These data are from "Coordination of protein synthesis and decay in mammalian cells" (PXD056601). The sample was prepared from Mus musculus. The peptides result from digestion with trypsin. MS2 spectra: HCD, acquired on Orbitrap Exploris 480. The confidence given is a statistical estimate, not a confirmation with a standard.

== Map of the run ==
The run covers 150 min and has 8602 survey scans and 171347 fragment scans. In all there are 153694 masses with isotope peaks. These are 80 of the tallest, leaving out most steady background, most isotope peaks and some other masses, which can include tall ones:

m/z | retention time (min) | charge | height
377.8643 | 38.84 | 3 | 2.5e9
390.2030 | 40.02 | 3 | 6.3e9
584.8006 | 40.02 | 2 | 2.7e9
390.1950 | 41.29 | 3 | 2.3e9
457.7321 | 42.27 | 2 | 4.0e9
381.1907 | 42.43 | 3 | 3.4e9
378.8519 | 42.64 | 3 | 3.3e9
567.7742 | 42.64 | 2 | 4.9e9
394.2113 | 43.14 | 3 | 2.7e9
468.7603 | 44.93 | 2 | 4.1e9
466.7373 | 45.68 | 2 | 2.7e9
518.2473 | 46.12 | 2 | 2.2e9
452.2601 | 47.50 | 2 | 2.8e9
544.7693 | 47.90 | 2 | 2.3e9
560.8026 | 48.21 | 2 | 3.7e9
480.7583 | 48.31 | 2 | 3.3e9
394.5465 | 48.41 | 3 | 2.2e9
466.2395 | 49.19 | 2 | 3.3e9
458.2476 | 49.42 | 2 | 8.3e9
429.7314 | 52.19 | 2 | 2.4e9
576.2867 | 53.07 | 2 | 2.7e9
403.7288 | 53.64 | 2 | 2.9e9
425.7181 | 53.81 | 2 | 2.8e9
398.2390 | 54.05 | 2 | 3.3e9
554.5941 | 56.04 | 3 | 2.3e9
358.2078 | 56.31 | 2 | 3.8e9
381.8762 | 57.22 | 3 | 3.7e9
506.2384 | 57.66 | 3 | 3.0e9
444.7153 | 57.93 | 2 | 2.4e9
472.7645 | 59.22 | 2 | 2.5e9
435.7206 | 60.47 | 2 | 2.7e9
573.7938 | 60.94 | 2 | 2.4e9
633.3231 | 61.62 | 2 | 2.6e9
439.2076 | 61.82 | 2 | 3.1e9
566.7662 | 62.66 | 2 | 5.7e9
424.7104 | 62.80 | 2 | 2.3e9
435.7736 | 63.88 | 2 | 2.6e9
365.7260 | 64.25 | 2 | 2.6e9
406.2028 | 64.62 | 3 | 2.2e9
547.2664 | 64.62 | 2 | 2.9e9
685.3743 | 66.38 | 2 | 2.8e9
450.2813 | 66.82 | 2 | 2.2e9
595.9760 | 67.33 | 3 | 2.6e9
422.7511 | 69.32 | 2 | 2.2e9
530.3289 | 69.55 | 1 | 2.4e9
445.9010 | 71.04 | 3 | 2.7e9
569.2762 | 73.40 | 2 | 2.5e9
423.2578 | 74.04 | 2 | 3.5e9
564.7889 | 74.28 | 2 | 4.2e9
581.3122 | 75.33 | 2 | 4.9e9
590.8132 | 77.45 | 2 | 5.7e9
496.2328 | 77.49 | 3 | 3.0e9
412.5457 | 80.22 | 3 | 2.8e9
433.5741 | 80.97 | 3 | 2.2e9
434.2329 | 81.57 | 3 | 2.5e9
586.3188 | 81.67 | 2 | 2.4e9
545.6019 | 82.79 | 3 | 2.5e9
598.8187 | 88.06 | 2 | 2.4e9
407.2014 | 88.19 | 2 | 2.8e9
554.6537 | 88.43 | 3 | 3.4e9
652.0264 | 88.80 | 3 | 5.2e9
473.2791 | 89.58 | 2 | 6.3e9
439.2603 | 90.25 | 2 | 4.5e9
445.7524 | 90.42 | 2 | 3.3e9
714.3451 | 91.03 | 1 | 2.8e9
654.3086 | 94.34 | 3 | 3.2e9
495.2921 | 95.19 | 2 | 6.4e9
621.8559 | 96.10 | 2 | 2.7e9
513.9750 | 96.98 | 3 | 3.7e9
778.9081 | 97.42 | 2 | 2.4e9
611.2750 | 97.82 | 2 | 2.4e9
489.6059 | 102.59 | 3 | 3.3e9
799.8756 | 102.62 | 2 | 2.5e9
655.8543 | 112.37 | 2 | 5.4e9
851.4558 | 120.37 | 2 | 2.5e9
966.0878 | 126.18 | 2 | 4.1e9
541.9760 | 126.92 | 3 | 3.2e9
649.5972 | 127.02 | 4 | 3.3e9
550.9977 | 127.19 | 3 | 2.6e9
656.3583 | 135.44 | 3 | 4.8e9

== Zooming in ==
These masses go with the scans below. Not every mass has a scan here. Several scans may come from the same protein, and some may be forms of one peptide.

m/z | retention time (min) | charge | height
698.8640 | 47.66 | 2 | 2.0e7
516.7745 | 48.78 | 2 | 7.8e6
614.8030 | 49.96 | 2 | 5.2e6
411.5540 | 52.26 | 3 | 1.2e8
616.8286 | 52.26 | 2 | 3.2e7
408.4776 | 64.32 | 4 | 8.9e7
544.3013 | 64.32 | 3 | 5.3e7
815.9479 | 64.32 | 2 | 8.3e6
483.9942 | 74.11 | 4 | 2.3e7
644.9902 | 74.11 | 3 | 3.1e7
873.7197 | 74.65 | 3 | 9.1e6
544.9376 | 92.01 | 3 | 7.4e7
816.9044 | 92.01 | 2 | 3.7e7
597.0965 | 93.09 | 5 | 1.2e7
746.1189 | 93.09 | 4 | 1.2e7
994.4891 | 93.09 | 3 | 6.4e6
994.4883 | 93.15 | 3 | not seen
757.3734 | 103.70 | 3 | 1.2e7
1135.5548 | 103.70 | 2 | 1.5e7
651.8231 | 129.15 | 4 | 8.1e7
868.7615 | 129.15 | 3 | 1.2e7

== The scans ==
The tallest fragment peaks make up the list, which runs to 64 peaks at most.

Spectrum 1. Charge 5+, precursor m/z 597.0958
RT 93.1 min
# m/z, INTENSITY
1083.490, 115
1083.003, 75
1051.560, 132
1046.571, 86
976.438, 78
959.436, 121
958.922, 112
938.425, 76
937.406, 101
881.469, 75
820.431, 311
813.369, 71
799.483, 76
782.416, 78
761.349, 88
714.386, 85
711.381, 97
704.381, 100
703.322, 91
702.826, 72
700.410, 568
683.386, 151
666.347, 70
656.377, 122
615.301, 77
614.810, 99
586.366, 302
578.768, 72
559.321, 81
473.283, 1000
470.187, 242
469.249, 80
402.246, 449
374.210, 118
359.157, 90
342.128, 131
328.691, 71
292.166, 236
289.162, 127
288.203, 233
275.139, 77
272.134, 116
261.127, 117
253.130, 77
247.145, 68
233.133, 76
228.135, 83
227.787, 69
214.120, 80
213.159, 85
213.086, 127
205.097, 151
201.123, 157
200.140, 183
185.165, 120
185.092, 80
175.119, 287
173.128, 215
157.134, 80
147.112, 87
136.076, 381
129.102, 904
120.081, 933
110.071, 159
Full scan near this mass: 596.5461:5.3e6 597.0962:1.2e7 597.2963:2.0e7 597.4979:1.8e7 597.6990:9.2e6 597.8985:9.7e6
Likeliest peptide: YKPDEQPSLMPHHDASTFTVNIALNR - 90%
Fragment ions:
y4 473.283
imm(F) 120.081
y6 700.410
y3 402.246
imm(Y) 136.076
y5 586.366
y1 175.119
internal-PDEQ 470.187
b2 292.166
internal-SL-CO 173.128
internal-NI-CO 200.140
imm(H) 110.071
internal-SL 201.123
y6-NH3 683.386
internal-PDE 342.128
internal-PD 213.086
y2 289.162
y2-NH3 272.134
b19-NH3++ 1083.490
b6 761.349
internal-NI 228.135
internal-VN 214.120
internal-PS 185.092
b2-NH3 275.139
y7 799.483

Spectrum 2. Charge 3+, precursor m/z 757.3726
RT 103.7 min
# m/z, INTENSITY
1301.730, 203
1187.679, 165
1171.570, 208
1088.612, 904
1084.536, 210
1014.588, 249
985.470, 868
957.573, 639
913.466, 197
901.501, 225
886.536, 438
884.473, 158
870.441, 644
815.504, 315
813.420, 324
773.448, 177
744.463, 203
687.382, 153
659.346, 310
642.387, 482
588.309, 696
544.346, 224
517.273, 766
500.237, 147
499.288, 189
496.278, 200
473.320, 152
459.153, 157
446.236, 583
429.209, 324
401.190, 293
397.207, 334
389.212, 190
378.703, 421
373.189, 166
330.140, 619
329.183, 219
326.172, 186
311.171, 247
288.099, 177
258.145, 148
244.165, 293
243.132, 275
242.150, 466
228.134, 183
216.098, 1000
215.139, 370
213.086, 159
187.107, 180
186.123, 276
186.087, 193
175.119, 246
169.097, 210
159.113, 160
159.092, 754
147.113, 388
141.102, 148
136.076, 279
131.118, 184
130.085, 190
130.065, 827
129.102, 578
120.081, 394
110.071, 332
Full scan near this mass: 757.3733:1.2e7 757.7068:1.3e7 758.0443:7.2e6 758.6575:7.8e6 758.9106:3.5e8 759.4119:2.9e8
Likeliest peptide: IQSLGLGEDWSVDGGPAAAGGGQK - 99%
Fragment ions:
y12 985.470
y6 517.273
imm(W) 159.092
y7 588.309
y11 870.441
y5 446.236
y1-H2O 129.102
b2 242.150
y9++ 378.703
y1 147.113
y5-NH3 429.209
y10 813.420
y8 659.346
b3-H2O 311.171
b3 329.183
y13 1084.536
y14 1171.570
b9 913.466
internal-AGG 186.087
y1-NH3 130.085
y4 389.212
b5 499.288
internal-GLG 228.134
internal-WSV 373.189
y2-NH3 258.145

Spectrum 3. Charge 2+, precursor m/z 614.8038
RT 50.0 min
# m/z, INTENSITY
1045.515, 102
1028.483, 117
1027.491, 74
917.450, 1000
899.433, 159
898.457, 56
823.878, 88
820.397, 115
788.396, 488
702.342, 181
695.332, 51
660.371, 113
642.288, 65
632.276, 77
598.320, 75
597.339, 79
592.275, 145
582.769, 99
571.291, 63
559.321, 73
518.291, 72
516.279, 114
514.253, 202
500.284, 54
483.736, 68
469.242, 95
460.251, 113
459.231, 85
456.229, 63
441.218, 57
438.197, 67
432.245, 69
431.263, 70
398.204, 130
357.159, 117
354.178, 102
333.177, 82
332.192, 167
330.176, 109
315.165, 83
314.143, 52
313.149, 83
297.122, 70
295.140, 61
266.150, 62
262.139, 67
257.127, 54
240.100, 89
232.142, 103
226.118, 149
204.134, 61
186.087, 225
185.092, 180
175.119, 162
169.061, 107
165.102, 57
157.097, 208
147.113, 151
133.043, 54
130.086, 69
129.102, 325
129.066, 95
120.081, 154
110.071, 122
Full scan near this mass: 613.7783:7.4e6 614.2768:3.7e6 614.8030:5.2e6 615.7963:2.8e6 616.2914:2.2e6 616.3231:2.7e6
Likeliest peptide: SPQQPVC(cam)VADK - 99%
Fragment ions:
y7 788.396
y1-H2O 129.102
a2 157.097
b2 185.092
y8-NH3 899.433
y1 147.113
y5 592.275
internal-PVC(cam) 357.159
internal-PQQ 354.178
b3 313.149
y3-H2O 315.165
y3 333.177
y9-NH3 1027.491
y1-NH3 130.086
y4 432.245
y2 262.139
internal-PVC(cam)VAD 642.288
internal-PVC(cam)V 456.229
y10++ 571.291
b3-H2O 295.140
imm(C(cam)) 133.043
Probable co-eluting peptide: GQQPC(cam)TVVEGR (2+, m/z 615.80): y1 175.119, b2 186.087, y2 232.142, b3 314.143, y4 460.251, y5 559.321, y6 660.371, y7 820.397, y8 917.450, y9 1045.515

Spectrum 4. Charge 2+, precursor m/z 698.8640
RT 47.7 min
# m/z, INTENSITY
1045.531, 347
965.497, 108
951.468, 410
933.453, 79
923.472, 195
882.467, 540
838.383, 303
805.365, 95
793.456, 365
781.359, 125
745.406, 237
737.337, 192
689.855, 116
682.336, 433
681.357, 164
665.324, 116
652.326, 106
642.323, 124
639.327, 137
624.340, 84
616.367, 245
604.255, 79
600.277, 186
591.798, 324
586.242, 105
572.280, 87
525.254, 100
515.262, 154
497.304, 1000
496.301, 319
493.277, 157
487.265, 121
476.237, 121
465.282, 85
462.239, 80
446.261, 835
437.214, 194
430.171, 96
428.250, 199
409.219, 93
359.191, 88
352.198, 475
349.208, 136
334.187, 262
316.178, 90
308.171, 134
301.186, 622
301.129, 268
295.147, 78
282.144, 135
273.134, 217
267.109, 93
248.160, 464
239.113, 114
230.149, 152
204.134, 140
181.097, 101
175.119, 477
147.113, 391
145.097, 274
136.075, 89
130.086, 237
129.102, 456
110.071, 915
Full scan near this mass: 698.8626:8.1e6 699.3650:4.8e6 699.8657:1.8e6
Likeliest peptide: LTHYHEGLPTTK - 99%
Fragment ions:
imm(H) 110.071
y4 446.261
y8 882.467
b3 352.198
y2 248.160
y1-H2O 129.102
b8 951.468
y1 147.113
y9 1045.531
y10++ 591.798
b7 838.383
internal-HY 301.129
b3-H2O 334.187
y6 616.367
y7 745.406
y1-NH3 130.086
internal-HY-CO 273.134
y4-H2O 428.250
a8 923.472
internal-HEGL 437.214
b4 515.262
y2-H2O 230.149
y3 349.208
b6 781.359
y11++ 642.323
a4 487.265
b8++ 476.237
p-H2O++ 689.855
internal-TH 239.113
b5 652.326
internal-YHE 430.171
internal-HE 267.109
imm(Y) 136.075
b8-H2O 933.453

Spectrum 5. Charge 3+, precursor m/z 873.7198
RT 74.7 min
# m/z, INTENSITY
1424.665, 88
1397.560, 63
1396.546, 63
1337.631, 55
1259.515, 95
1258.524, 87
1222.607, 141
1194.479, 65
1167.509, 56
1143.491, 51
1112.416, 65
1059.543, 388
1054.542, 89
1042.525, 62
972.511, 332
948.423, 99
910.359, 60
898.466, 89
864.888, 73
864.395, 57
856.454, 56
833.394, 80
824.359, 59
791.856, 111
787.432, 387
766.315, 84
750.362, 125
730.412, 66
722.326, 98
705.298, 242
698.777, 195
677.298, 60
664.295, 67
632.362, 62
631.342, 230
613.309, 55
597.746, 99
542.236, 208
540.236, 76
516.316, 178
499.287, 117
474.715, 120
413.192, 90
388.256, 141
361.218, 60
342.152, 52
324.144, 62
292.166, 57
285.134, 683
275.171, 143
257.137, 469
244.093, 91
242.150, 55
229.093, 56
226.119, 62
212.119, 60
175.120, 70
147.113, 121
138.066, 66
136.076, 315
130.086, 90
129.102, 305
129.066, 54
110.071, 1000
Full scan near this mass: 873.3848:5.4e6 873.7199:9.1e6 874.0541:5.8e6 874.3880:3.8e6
Likeliest peptide: none found

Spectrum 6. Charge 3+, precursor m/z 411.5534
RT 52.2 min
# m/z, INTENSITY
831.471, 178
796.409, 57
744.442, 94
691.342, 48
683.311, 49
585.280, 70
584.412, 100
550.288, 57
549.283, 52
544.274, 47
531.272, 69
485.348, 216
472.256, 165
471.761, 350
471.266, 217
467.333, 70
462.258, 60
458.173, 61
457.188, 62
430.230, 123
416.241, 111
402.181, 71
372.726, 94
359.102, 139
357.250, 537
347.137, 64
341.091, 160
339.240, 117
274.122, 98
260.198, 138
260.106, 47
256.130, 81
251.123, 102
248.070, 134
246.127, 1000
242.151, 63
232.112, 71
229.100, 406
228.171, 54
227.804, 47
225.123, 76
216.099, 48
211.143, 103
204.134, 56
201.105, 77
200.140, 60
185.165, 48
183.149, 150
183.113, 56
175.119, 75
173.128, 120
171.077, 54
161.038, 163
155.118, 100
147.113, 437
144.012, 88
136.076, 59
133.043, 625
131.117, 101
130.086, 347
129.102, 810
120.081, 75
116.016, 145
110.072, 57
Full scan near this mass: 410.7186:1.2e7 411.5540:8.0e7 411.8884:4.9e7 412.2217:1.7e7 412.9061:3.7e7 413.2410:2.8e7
Likeliest peptide: C(cam)LQSC(cam)VKPLK - 99%
Fragment ions:
a2 246.127
y1-H2O 129.102
a1 133.043
y3 357.250
y1 147.113
y8-NH3++ 471.761
y1-NH3 130.086
y8-H2O++ 471.266
y4 485.348
y7 831.471
internal-PL-CO 183.149
y2 260.198
internal-SC(cam) 248.070
y3-H2O 339.240
y7++ 416.241
internal-PL 211.143
y5 584.412
b2 274.122
y6 744.442
y6++ 372.726
internal-C(cam)V-CO 232.112
b3 402.181
y4-H2O 467.333
internal-SC(cam)V 347.137
internal-LQ 242.151
internal-VK 228.171
internal-QS 216.099
internal-C(cam)V 260.106

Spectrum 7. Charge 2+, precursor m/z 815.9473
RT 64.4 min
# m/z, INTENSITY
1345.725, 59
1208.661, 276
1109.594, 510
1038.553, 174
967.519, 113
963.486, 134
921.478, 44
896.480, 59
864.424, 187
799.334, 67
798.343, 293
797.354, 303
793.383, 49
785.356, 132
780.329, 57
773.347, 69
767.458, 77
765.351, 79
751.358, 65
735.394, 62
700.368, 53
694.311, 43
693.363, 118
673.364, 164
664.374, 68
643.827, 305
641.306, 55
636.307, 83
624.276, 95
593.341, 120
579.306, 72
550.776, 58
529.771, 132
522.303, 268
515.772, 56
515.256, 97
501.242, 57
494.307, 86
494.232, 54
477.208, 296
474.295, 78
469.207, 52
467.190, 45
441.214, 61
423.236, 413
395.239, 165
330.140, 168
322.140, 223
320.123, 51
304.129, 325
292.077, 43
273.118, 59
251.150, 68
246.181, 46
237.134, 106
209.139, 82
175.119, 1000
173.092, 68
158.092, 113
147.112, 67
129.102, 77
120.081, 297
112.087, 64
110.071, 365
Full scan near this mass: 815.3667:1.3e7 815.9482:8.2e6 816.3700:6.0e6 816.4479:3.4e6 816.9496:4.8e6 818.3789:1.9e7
Likeliest peptide: TALHVAAAEGHVEVVK - 99%
Fragment ions:
y11 1109.594
b4 423.236
imm(H) 110.071
b13++ 643.827
y12 1208.661
b5 522.303
y10 1038.553
a4 395.239
y13++ 673.364
b11++ 529.771
b6 593.341
b14++ 693.363
y9 967.519
a5 494.307
y4 474.295
y1-H2O 129.102
b12++ 579.306
b2 173.092
b7 664.374
y1 147.112
y13 1345.725
y8 896.480
y2 246.181
b10 921.478

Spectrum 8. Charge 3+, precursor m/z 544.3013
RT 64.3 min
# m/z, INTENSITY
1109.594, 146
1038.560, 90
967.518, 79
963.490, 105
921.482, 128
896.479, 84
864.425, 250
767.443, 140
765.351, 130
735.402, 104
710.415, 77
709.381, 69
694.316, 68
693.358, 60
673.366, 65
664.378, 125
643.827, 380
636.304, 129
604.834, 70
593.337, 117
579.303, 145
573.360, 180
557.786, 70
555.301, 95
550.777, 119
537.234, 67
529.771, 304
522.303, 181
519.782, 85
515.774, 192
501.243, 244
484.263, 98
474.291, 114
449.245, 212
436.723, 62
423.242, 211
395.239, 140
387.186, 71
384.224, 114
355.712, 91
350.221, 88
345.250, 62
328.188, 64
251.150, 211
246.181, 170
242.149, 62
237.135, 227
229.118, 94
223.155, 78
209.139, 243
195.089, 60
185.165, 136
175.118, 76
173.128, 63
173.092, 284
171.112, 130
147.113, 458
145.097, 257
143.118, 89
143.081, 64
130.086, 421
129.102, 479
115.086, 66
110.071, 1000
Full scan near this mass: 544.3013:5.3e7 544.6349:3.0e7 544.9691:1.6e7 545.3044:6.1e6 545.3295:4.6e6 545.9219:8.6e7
The same neutral mass as scan 7, at another charge and at about the same time. Shared peaks include that scan's y1, y2, y4, y8, y9, y10, y11 and y13++.
Likeliest peptide: TALHVAAAEGHVEVVK - 99%
Fragment ions:
imm(H) 110.071
y1-H2O 129.102
y1 147.113
y1-NH3 130.086
b13++ 643.827
b11++ 529.771
b2 173.092
a2 145.097
internal-HV-CO 209.139
internal-HV 237.135
y13+++ 449.245
internal-LH 251.150
b5 522.303
y5 573.360
y2 246.181
y11 1109.594
b12++ 579.303
y7 767.443
internal-VA 171.112
b10 921.482
b7 664.378
b6 593.337
y4 474.291
y7++ 384.224
y9++ 484.263
y11++ 555.301
internal-VE 229.118
y6++ 355.712
y10 1038.560
internal-VA-CO 143.118
y10++ 519.782
y8 896.479
y9 967.518
internal-LH-CO 223.155
y6 710.415
y12++ 604.834
internal-AA-CO 115.086
y13++ 673.366
internal-AA 143.081
internal-VEV 328.188
y3++ 173.128
internal-VAA 242.149
y3 345.250
internal-GH 195.089
b14++ 693.358

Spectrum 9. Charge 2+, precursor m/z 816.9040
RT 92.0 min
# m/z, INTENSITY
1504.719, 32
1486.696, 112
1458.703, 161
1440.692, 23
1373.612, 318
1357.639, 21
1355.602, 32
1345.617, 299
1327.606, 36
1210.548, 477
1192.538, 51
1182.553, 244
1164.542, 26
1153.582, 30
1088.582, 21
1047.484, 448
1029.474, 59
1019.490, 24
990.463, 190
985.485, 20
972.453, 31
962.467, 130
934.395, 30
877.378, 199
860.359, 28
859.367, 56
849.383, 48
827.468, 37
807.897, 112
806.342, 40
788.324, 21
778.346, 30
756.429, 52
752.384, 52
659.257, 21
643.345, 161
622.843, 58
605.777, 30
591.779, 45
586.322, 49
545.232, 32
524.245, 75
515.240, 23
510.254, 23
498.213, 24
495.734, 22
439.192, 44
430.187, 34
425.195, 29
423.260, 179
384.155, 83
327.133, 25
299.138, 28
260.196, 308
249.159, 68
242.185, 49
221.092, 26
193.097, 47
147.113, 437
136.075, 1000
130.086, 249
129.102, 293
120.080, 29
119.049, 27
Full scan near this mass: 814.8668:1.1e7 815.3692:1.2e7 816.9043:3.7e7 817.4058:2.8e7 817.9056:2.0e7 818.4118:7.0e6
Likeliest peptide: ESGDRNFAIGYYLK - 99%
Fragment ions:
imm(Y) 136.075
b11 1210.548
b10 1047.484
y1 147.113
b12 1373.612
y2 260.196
a12 1345.617
y1-H2O 129.102
y1-NH3 130.086
a11 1182.553
b8 877.378
b9 990.463
y3 423.260
y5 643.345
a13 1458.703
a9 962.467
b13 1486.696
p-H2O++ 807.897
internal-GYY 384.155
b10++ 524.245
b10-H2O 1029.474
y10++ 622.843
b8-H2O 859.367
y6 756.429
y13++ 752.384
b11-H2O 1192.538
y4 586.322
y2-H2O 242.185
a8 849.383
internal-GY-CO 193.097
b8++ 439.192
b7 806.342
y7 827.468
b8-H2O++ 430.187
b5 545.232
b12-H2O 1355.602
b9-H2O 972.453
a7 778.346
b11++ 605.777
imm(F) 120.080
b8-NH3 860.359
internal-YY-CO 299.138
internal-GY 221.092
internal-YY 327.133
a10 1019.490
b10-H2O++ 515.240
b9++ 495.734
b7-H2O 788.324
y9 1088.582

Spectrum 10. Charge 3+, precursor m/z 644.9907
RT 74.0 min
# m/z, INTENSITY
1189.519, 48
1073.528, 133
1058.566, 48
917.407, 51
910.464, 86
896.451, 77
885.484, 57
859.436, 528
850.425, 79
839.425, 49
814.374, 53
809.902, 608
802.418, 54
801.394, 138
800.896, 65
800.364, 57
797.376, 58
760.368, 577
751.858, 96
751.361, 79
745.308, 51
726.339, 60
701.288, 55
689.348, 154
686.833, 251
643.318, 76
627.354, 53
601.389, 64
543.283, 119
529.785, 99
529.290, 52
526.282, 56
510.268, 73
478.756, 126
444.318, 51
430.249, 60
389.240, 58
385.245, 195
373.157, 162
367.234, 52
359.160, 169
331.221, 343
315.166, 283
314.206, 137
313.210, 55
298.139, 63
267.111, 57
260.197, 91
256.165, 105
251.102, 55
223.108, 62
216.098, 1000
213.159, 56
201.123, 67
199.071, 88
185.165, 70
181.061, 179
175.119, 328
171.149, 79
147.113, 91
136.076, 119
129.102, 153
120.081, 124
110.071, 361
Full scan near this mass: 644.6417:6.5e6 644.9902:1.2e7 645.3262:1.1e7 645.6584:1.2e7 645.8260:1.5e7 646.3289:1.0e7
Likeliest peptide: SQVVFSAEEHIYPDRR - 99%
Fragment ions:
b2 216.098
y13++ 809.902
y12++ 760.368
y14++ 859.436
imm(H) 110.071
y2 331.221
y1 175.119
b3 315.166
y11++ 686.833
y13-NH3++ 801.394
y7++ 478.756
imm(F) 120.081
y8++ 543.283
imm(Y) 136.076
y12-NH3++ 751.858
b2-NH3 199.071
y14-H2O++ 850.425
y12-H2O++ 751.361
y10++ 643.318
y13-H2O++ 800.896
b3-NH3 298.139
y2-H2O 313.210
y6-NH3 802.418
Probable co-eluting peptide: HEM(ox)PPHIYAITDTAYR (3+, m/z 644.31): b2 267.111, y4 510.268, y6 726.339, b6 745.308, y7 839.425, y8 910.464, y9 1073.528

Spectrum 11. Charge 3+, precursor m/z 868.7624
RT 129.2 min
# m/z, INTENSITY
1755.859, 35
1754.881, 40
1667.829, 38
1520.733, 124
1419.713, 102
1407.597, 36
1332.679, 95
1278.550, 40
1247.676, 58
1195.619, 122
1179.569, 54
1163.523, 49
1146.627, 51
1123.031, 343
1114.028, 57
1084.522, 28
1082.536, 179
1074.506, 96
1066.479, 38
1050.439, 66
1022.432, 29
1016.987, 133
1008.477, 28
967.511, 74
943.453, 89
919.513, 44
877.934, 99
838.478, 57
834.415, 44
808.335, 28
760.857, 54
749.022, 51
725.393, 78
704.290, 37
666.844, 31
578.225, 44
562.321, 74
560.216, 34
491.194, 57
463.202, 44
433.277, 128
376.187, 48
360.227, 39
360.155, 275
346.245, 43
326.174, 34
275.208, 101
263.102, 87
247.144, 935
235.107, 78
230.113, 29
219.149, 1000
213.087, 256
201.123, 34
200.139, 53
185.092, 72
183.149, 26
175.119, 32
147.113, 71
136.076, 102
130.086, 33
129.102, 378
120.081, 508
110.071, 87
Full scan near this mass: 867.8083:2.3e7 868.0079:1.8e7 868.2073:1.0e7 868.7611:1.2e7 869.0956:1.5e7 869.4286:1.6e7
Likeliest peptide: FVIPDFMSFTSHIDELYESAKK - 99%
Fragment ions:
a2 219.149
b2 247.144
imm(F) 120.081
y1-H2O 129.102
y19++ 1123.031
internal-PDF 360.155
internal-PD 213.087
y9 1082.536
y17++ 1016.987
y4 433.277
y10 1195.619
imm(Y) 136.076
y12 1419.713
y2 275.208
y15++ 877.934
y18++ 1074.506
y11 1332.679
y16++ 943.453
internal-DF 263.102
imm(H) 110.071
internal-SF 235.107
y5 562.321
y8 967.511
internal-PD-CO 185.092
y1 147.113
internal-PDFM 491.194
y19-H2O++ 1114.028
y20++ 1179.569
internal-AK 200.139
y19+++ 749.022
internal-PDFMS 578.225
y14++ 834.415
y3 346.245
b3 360.227
y14 1667.829
y1-NH3 130.086
y11++ 666.844
y17-NH3++ 1008.477
b9 1084.522

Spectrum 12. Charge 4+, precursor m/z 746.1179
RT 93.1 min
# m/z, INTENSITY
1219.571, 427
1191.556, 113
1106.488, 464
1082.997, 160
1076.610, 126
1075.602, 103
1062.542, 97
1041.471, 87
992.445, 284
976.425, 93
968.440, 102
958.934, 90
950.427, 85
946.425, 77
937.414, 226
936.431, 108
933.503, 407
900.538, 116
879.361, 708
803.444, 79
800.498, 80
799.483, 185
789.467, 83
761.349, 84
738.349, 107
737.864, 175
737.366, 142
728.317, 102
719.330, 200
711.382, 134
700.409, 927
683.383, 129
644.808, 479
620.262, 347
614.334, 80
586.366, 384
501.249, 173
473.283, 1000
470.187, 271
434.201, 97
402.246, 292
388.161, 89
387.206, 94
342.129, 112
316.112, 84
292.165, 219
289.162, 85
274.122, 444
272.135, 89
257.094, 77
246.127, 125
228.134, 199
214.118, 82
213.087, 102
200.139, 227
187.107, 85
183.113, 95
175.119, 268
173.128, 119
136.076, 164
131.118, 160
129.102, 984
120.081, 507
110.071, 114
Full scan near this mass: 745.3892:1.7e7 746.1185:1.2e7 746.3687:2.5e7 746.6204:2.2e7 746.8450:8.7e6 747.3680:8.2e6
Same neutral mass as scan 1, in a different charge state and at about the same time. Recurring here: scan 1's b6, y1, y2, y3, y4, y5, y6 and y7.
Likeliest peptide: YKPDEQPSLMPHHDASTFTVNIALNR - 90%
Fragment ions:
y4 473.283
y6 700.409
imm(F) 120.081
y5 586.366
y3 402.246
internal-PDEQ 470.187
y1 175.119
b2 292.165
y7 799.483
imm(Y) 136.076
b19-H2O++ 1082.997
y6-NH3 683.383
imm(H) 110.071
internal-PDE 342.129
y19++ 1062.542
b17-H2O++ 958.934
y2-NH3 272.135
b18++ 1041.471
y2 289.162
b6 761.349
Probable co-eluting peptide: LC(cam)LNIC(cam)VGESGDR (2+, m/z 746.84): b2 274.122, b3 387.206, y4 434.201, b4 501.249, b5 614.334, y6 620.262, y7 719.330, y8 879.361, y9 992.445, y10 1106.488, y11 1219.571

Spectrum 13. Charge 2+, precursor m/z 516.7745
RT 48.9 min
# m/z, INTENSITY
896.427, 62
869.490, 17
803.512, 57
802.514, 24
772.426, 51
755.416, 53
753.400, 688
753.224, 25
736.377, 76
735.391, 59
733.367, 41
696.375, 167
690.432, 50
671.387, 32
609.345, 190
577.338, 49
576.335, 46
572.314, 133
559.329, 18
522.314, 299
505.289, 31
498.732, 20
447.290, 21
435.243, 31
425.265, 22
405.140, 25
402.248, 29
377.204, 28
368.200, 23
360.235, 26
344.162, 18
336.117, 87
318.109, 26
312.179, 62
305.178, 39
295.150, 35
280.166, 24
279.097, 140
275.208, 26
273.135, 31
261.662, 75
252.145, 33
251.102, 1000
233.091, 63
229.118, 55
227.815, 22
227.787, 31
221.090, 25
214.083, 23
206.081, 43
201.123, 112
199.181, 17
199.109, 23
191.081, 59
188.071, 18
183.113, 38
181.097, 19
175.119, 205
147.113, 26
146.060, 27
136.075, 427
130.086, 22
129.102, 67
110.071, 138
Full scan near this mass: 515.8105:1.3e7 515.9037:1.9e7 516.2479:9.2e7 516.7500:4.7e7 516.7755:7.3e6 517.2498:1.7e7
Likeliest peptide: YPTVPDGKR - 99%
Fragment ions:
imm(Y) 136.075
y1 175.119
y5 572.314
y7-NH3 755.416
y7 772.426
y6 671.387
y8++ 435.243
y3 360.235
b3-H2O 344.162
y8 869.490
Probable co-eluting peptide: DYGSSPLHR (2+, m/z 516.25): b2 279.097, y2 312.179, b3 336.117, y4 522.314, y5 609.345, y6 696.375, y7 753.400

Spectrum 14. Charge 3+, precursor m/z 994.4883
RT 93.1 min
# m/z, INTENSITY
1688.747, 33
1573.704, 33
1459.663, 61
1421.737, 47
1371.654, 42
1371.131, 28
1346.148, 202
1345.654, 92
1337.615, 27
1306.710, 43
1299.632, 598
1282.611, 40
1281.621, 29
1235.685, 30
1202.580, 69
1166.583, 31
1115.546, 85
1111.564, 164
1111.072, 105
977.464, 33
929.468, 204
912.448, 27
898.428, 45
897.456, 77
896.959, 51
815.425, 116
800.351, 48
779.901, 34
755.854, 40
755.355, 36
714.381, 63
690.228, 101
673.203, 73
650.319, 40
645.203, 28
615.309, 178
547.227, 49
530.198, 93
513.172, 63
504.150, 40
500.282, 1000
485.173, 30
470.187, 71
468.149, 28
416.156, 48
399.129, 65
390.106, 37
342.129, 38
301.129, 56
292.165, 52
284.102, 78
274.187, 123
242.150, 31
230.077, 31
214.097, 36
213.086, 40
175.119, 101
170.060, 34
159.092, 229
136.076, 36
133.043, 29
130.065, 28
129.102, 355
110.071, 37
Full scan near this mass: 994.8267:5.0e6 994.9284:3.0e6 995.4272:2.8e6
Likeliest peptide: YKPDEQPSLMPHHDASTFTVNIALNR - 90%
Fragment ions:
y24++ 13C 1346.148
y20++ 13C 1111.564
y20++ 1111.072
y1 175.119
y24++ 1345.654
y16++ 13C 897.456
b2 292.165
y16++ 896.959
y13 1421.737
y12 1306.710
imm(H) 110.071
imm(Y) 136.076
y14++ 779.901
y21-NH3++ 1166.583
Probable co-eluting peptide: WNDNC(cam)PSWNTVDPEVR (2+, m/z 994.93): y2 274.187, b2 301.129, b3 416.156, y4 500.282, b4 530.198, y5 615.309, b5 690.228, y6 714.381, y7 815.425, y8 929.468, y9 1115.546, y10 1202.580, y11 1299.632, y12 1459.663, y13 1573.704

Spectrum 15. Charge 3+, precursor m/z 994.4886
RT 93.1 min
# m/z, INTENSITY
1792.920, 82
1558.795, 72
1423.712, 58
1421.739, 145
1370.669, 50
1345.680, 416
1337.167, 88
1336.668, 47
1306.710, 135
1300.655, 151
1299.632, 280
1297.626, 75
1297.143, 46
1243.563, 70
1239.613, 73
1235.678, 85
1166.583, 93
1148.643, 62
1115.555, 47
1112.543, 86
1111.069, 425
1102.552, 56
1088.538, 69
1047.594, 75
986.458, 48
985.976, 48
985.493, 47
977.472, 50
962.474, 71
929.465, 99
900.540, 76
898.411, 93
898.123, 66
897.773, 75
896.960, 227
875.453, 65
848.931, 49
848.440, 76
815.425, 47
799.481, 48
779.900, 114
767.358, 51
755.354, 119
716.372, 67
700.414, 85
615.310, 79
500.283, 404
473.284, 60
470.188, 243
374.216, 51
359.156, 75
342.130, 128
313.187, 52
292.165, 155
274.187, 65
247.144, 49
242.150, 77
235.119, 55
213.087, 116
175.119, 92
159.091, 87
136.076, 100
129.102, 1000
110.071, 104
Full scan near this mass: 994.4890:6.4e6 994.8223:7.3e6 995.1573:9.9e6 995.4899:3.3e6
Same precursor as scan 14 and at about the same time. Recurring here: scan 14's b2, y1, y12, y13, y14++, y16++ and y20++.
Likeliest peptide: YKPDEQPSLMPHHDASTFTVNIALNR - 99%
Fragment ions:
y20++ 1111.069
internal-PDEQ 470.188
y16++ 896.960
b2 292.165
y13 1421.739
y12 1306.710
internal-PDE 342.130
internal-PD 213.087
y14++ 779.900
imm(H) 110.071
imm(Y) 136.076
y21-NH3++ 1166.583
y1 175.119
y24-H2O++ 13C 1337.167
y11 1235.678
y6 700.414
y16 1792.920
y8 900.540
y15++ 848.440
y9 1047.594
y22++ 1239.613
y14 1558.795
y17++ 962.474
y10 1148.643
y4 473.284
y20-NH3++ 1102.552
internal-PH 235.119
y7 799.481
y24-H2O++ 1336.668
y23++ 1297.143
Probable co-eluting peptide: WNDNC(cam)PSWNTVDPEVR (2+, m/z 994.93): y2 274.187, y4 500.283, y5 615.310, y7 815.425, y8 929.465, y9 1115.555, y11 1299.632

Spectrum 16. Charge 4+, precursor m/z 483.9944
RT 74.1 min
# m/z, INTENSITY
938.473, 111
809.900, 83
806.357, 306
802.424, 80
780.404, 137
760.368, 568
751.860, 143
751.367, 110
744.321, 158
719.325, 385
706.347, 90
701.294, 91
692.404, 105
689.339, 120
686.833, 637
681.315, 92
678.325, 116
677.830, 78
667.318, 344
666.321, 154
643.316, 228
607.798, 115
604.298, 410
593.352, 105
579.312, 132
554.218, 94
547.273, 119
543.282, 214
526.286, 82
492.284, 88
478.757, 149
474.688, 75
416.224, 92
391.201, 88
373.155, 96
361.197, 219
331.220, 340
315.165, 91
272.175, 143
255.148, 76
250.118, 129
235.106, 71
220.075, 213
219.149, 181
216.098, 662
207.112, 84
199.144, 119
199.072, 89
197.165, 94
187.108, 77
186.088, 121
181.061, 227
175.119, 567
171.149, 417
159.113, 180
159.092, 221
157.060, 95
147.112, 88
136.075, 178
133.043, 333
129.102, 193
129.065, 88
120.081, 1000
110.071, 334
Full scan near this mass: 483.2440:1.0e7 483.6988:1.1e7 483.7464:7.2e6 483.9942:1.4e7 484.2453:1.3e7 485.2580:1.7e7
Same neutral mass as scan 10, at another charge and at about the same time. Shared peaks include scan 10's y1, y2, y7++, y8++, y10++, y11++, y12++ and y13++.
Likeliest peptide: SQVVFSAEEHIYPDRR - 99%
Fragment ions:
imm(F) 120.081
b2 216.098
y11++ 686.833
y12++ 760.368
y1 175.119
internal-VV-CO 171.149
y2 331.220
imm(H) 110.071
y10++ 643.316
y8++ 543.282
imm(Y) 136.075
y7++ 478.757
y12-NH3++ 751.860
y5-NH3 689.339
internal-VV 199.144
y11-NH3++ 678.325
y9++ 607.798
y12-H2O++ 751.367
b3 315.165
b2-NH3 199.072
internal-FS-CO 207.112
y13++ 809.900
y6-NH3 802.424
y11-H2O++ 677.830
internal-FS 235.106

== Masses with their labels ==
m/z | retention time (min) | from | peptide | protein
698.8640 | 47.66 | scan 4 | LTHYHEGLPTTK | Plod1
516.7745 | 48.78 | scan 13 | YPTVPDGKR | Plod1
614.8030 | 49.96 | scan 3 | SPQQPVC(cam)VADK | Rrp36
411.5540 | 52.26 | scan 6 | C(cam)LQSC(cam)VKPLK | Gls
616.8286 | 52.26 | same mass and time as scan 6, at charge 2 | C(cam)LQSC(cam)VKPLK | Gls
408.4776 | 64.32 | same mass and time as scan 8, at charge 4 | TALHVAAAEGHVEVVK | Gls
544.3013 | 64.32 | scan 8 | TALHVAAAEGHVEVVK | Gls
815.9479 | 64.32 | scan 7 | TALHVAAAEGHVEVVK | Gls
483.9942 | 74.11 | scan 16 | SQVVFSAEEHIYPDRR | Plod1
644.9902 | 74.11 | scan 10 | SQVVFSAEEHIYPDRR | Plod1
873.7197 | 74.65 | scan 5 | unassigned | -
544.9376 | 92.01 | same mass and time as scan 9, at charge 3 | ESGDRNFAIGYYLK | Gls
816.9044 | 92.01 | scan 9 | ESGDRNFAIGYYLK | Gls
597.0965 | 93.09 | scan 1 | YKPDEQPSLMPHHDASTFTVNIALNR | Plod1
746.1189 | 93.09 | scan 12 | YKPDEQPSLMPHHDASTFTVNIALNR | Plod1
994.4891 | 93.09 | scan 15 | YKPDEQPSLMPHHDASTFTVNIALNR | Plod1
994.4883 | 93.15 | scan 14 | YKPDEQPSLMPHHDASTFTVNIALNR | Plod1
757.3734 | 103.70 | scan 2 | IQSLGLGEDWSVDGGPAAAGGGQK | Plod1
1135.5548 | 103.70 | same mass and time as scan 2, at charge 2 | IQSLGLGEDWSVDGGPAAAGGGQK | Plod1
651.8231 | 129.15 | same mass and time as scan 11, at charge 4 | FVIPDFMSFTSHIDELYESAKK | Gls
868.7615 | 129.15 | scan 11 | FVIPDFMSFTSHIDELYESAKK | Gls

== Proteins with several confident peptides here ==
- Scans 1, 2, 4, 10, 12, 13, 14, 15 and 16: 5 peptides of Procollagen-lysine,2-oxoglutarate 5-dioxygenase 1 (Plod1, Q9R0E2). These scans cover residues 55-78, 123-138, 143-151, 646-671 and 705-716 of its 728 residues.
- Scans 6, 7, 8, 9 and 11: 4 peptides of Glutaminase kidney isoform, mitochondrial (Gls, D3Z7P3). These scans cover residues 224-245, 288-297, 388-401 and 593-608 of its 674 residues.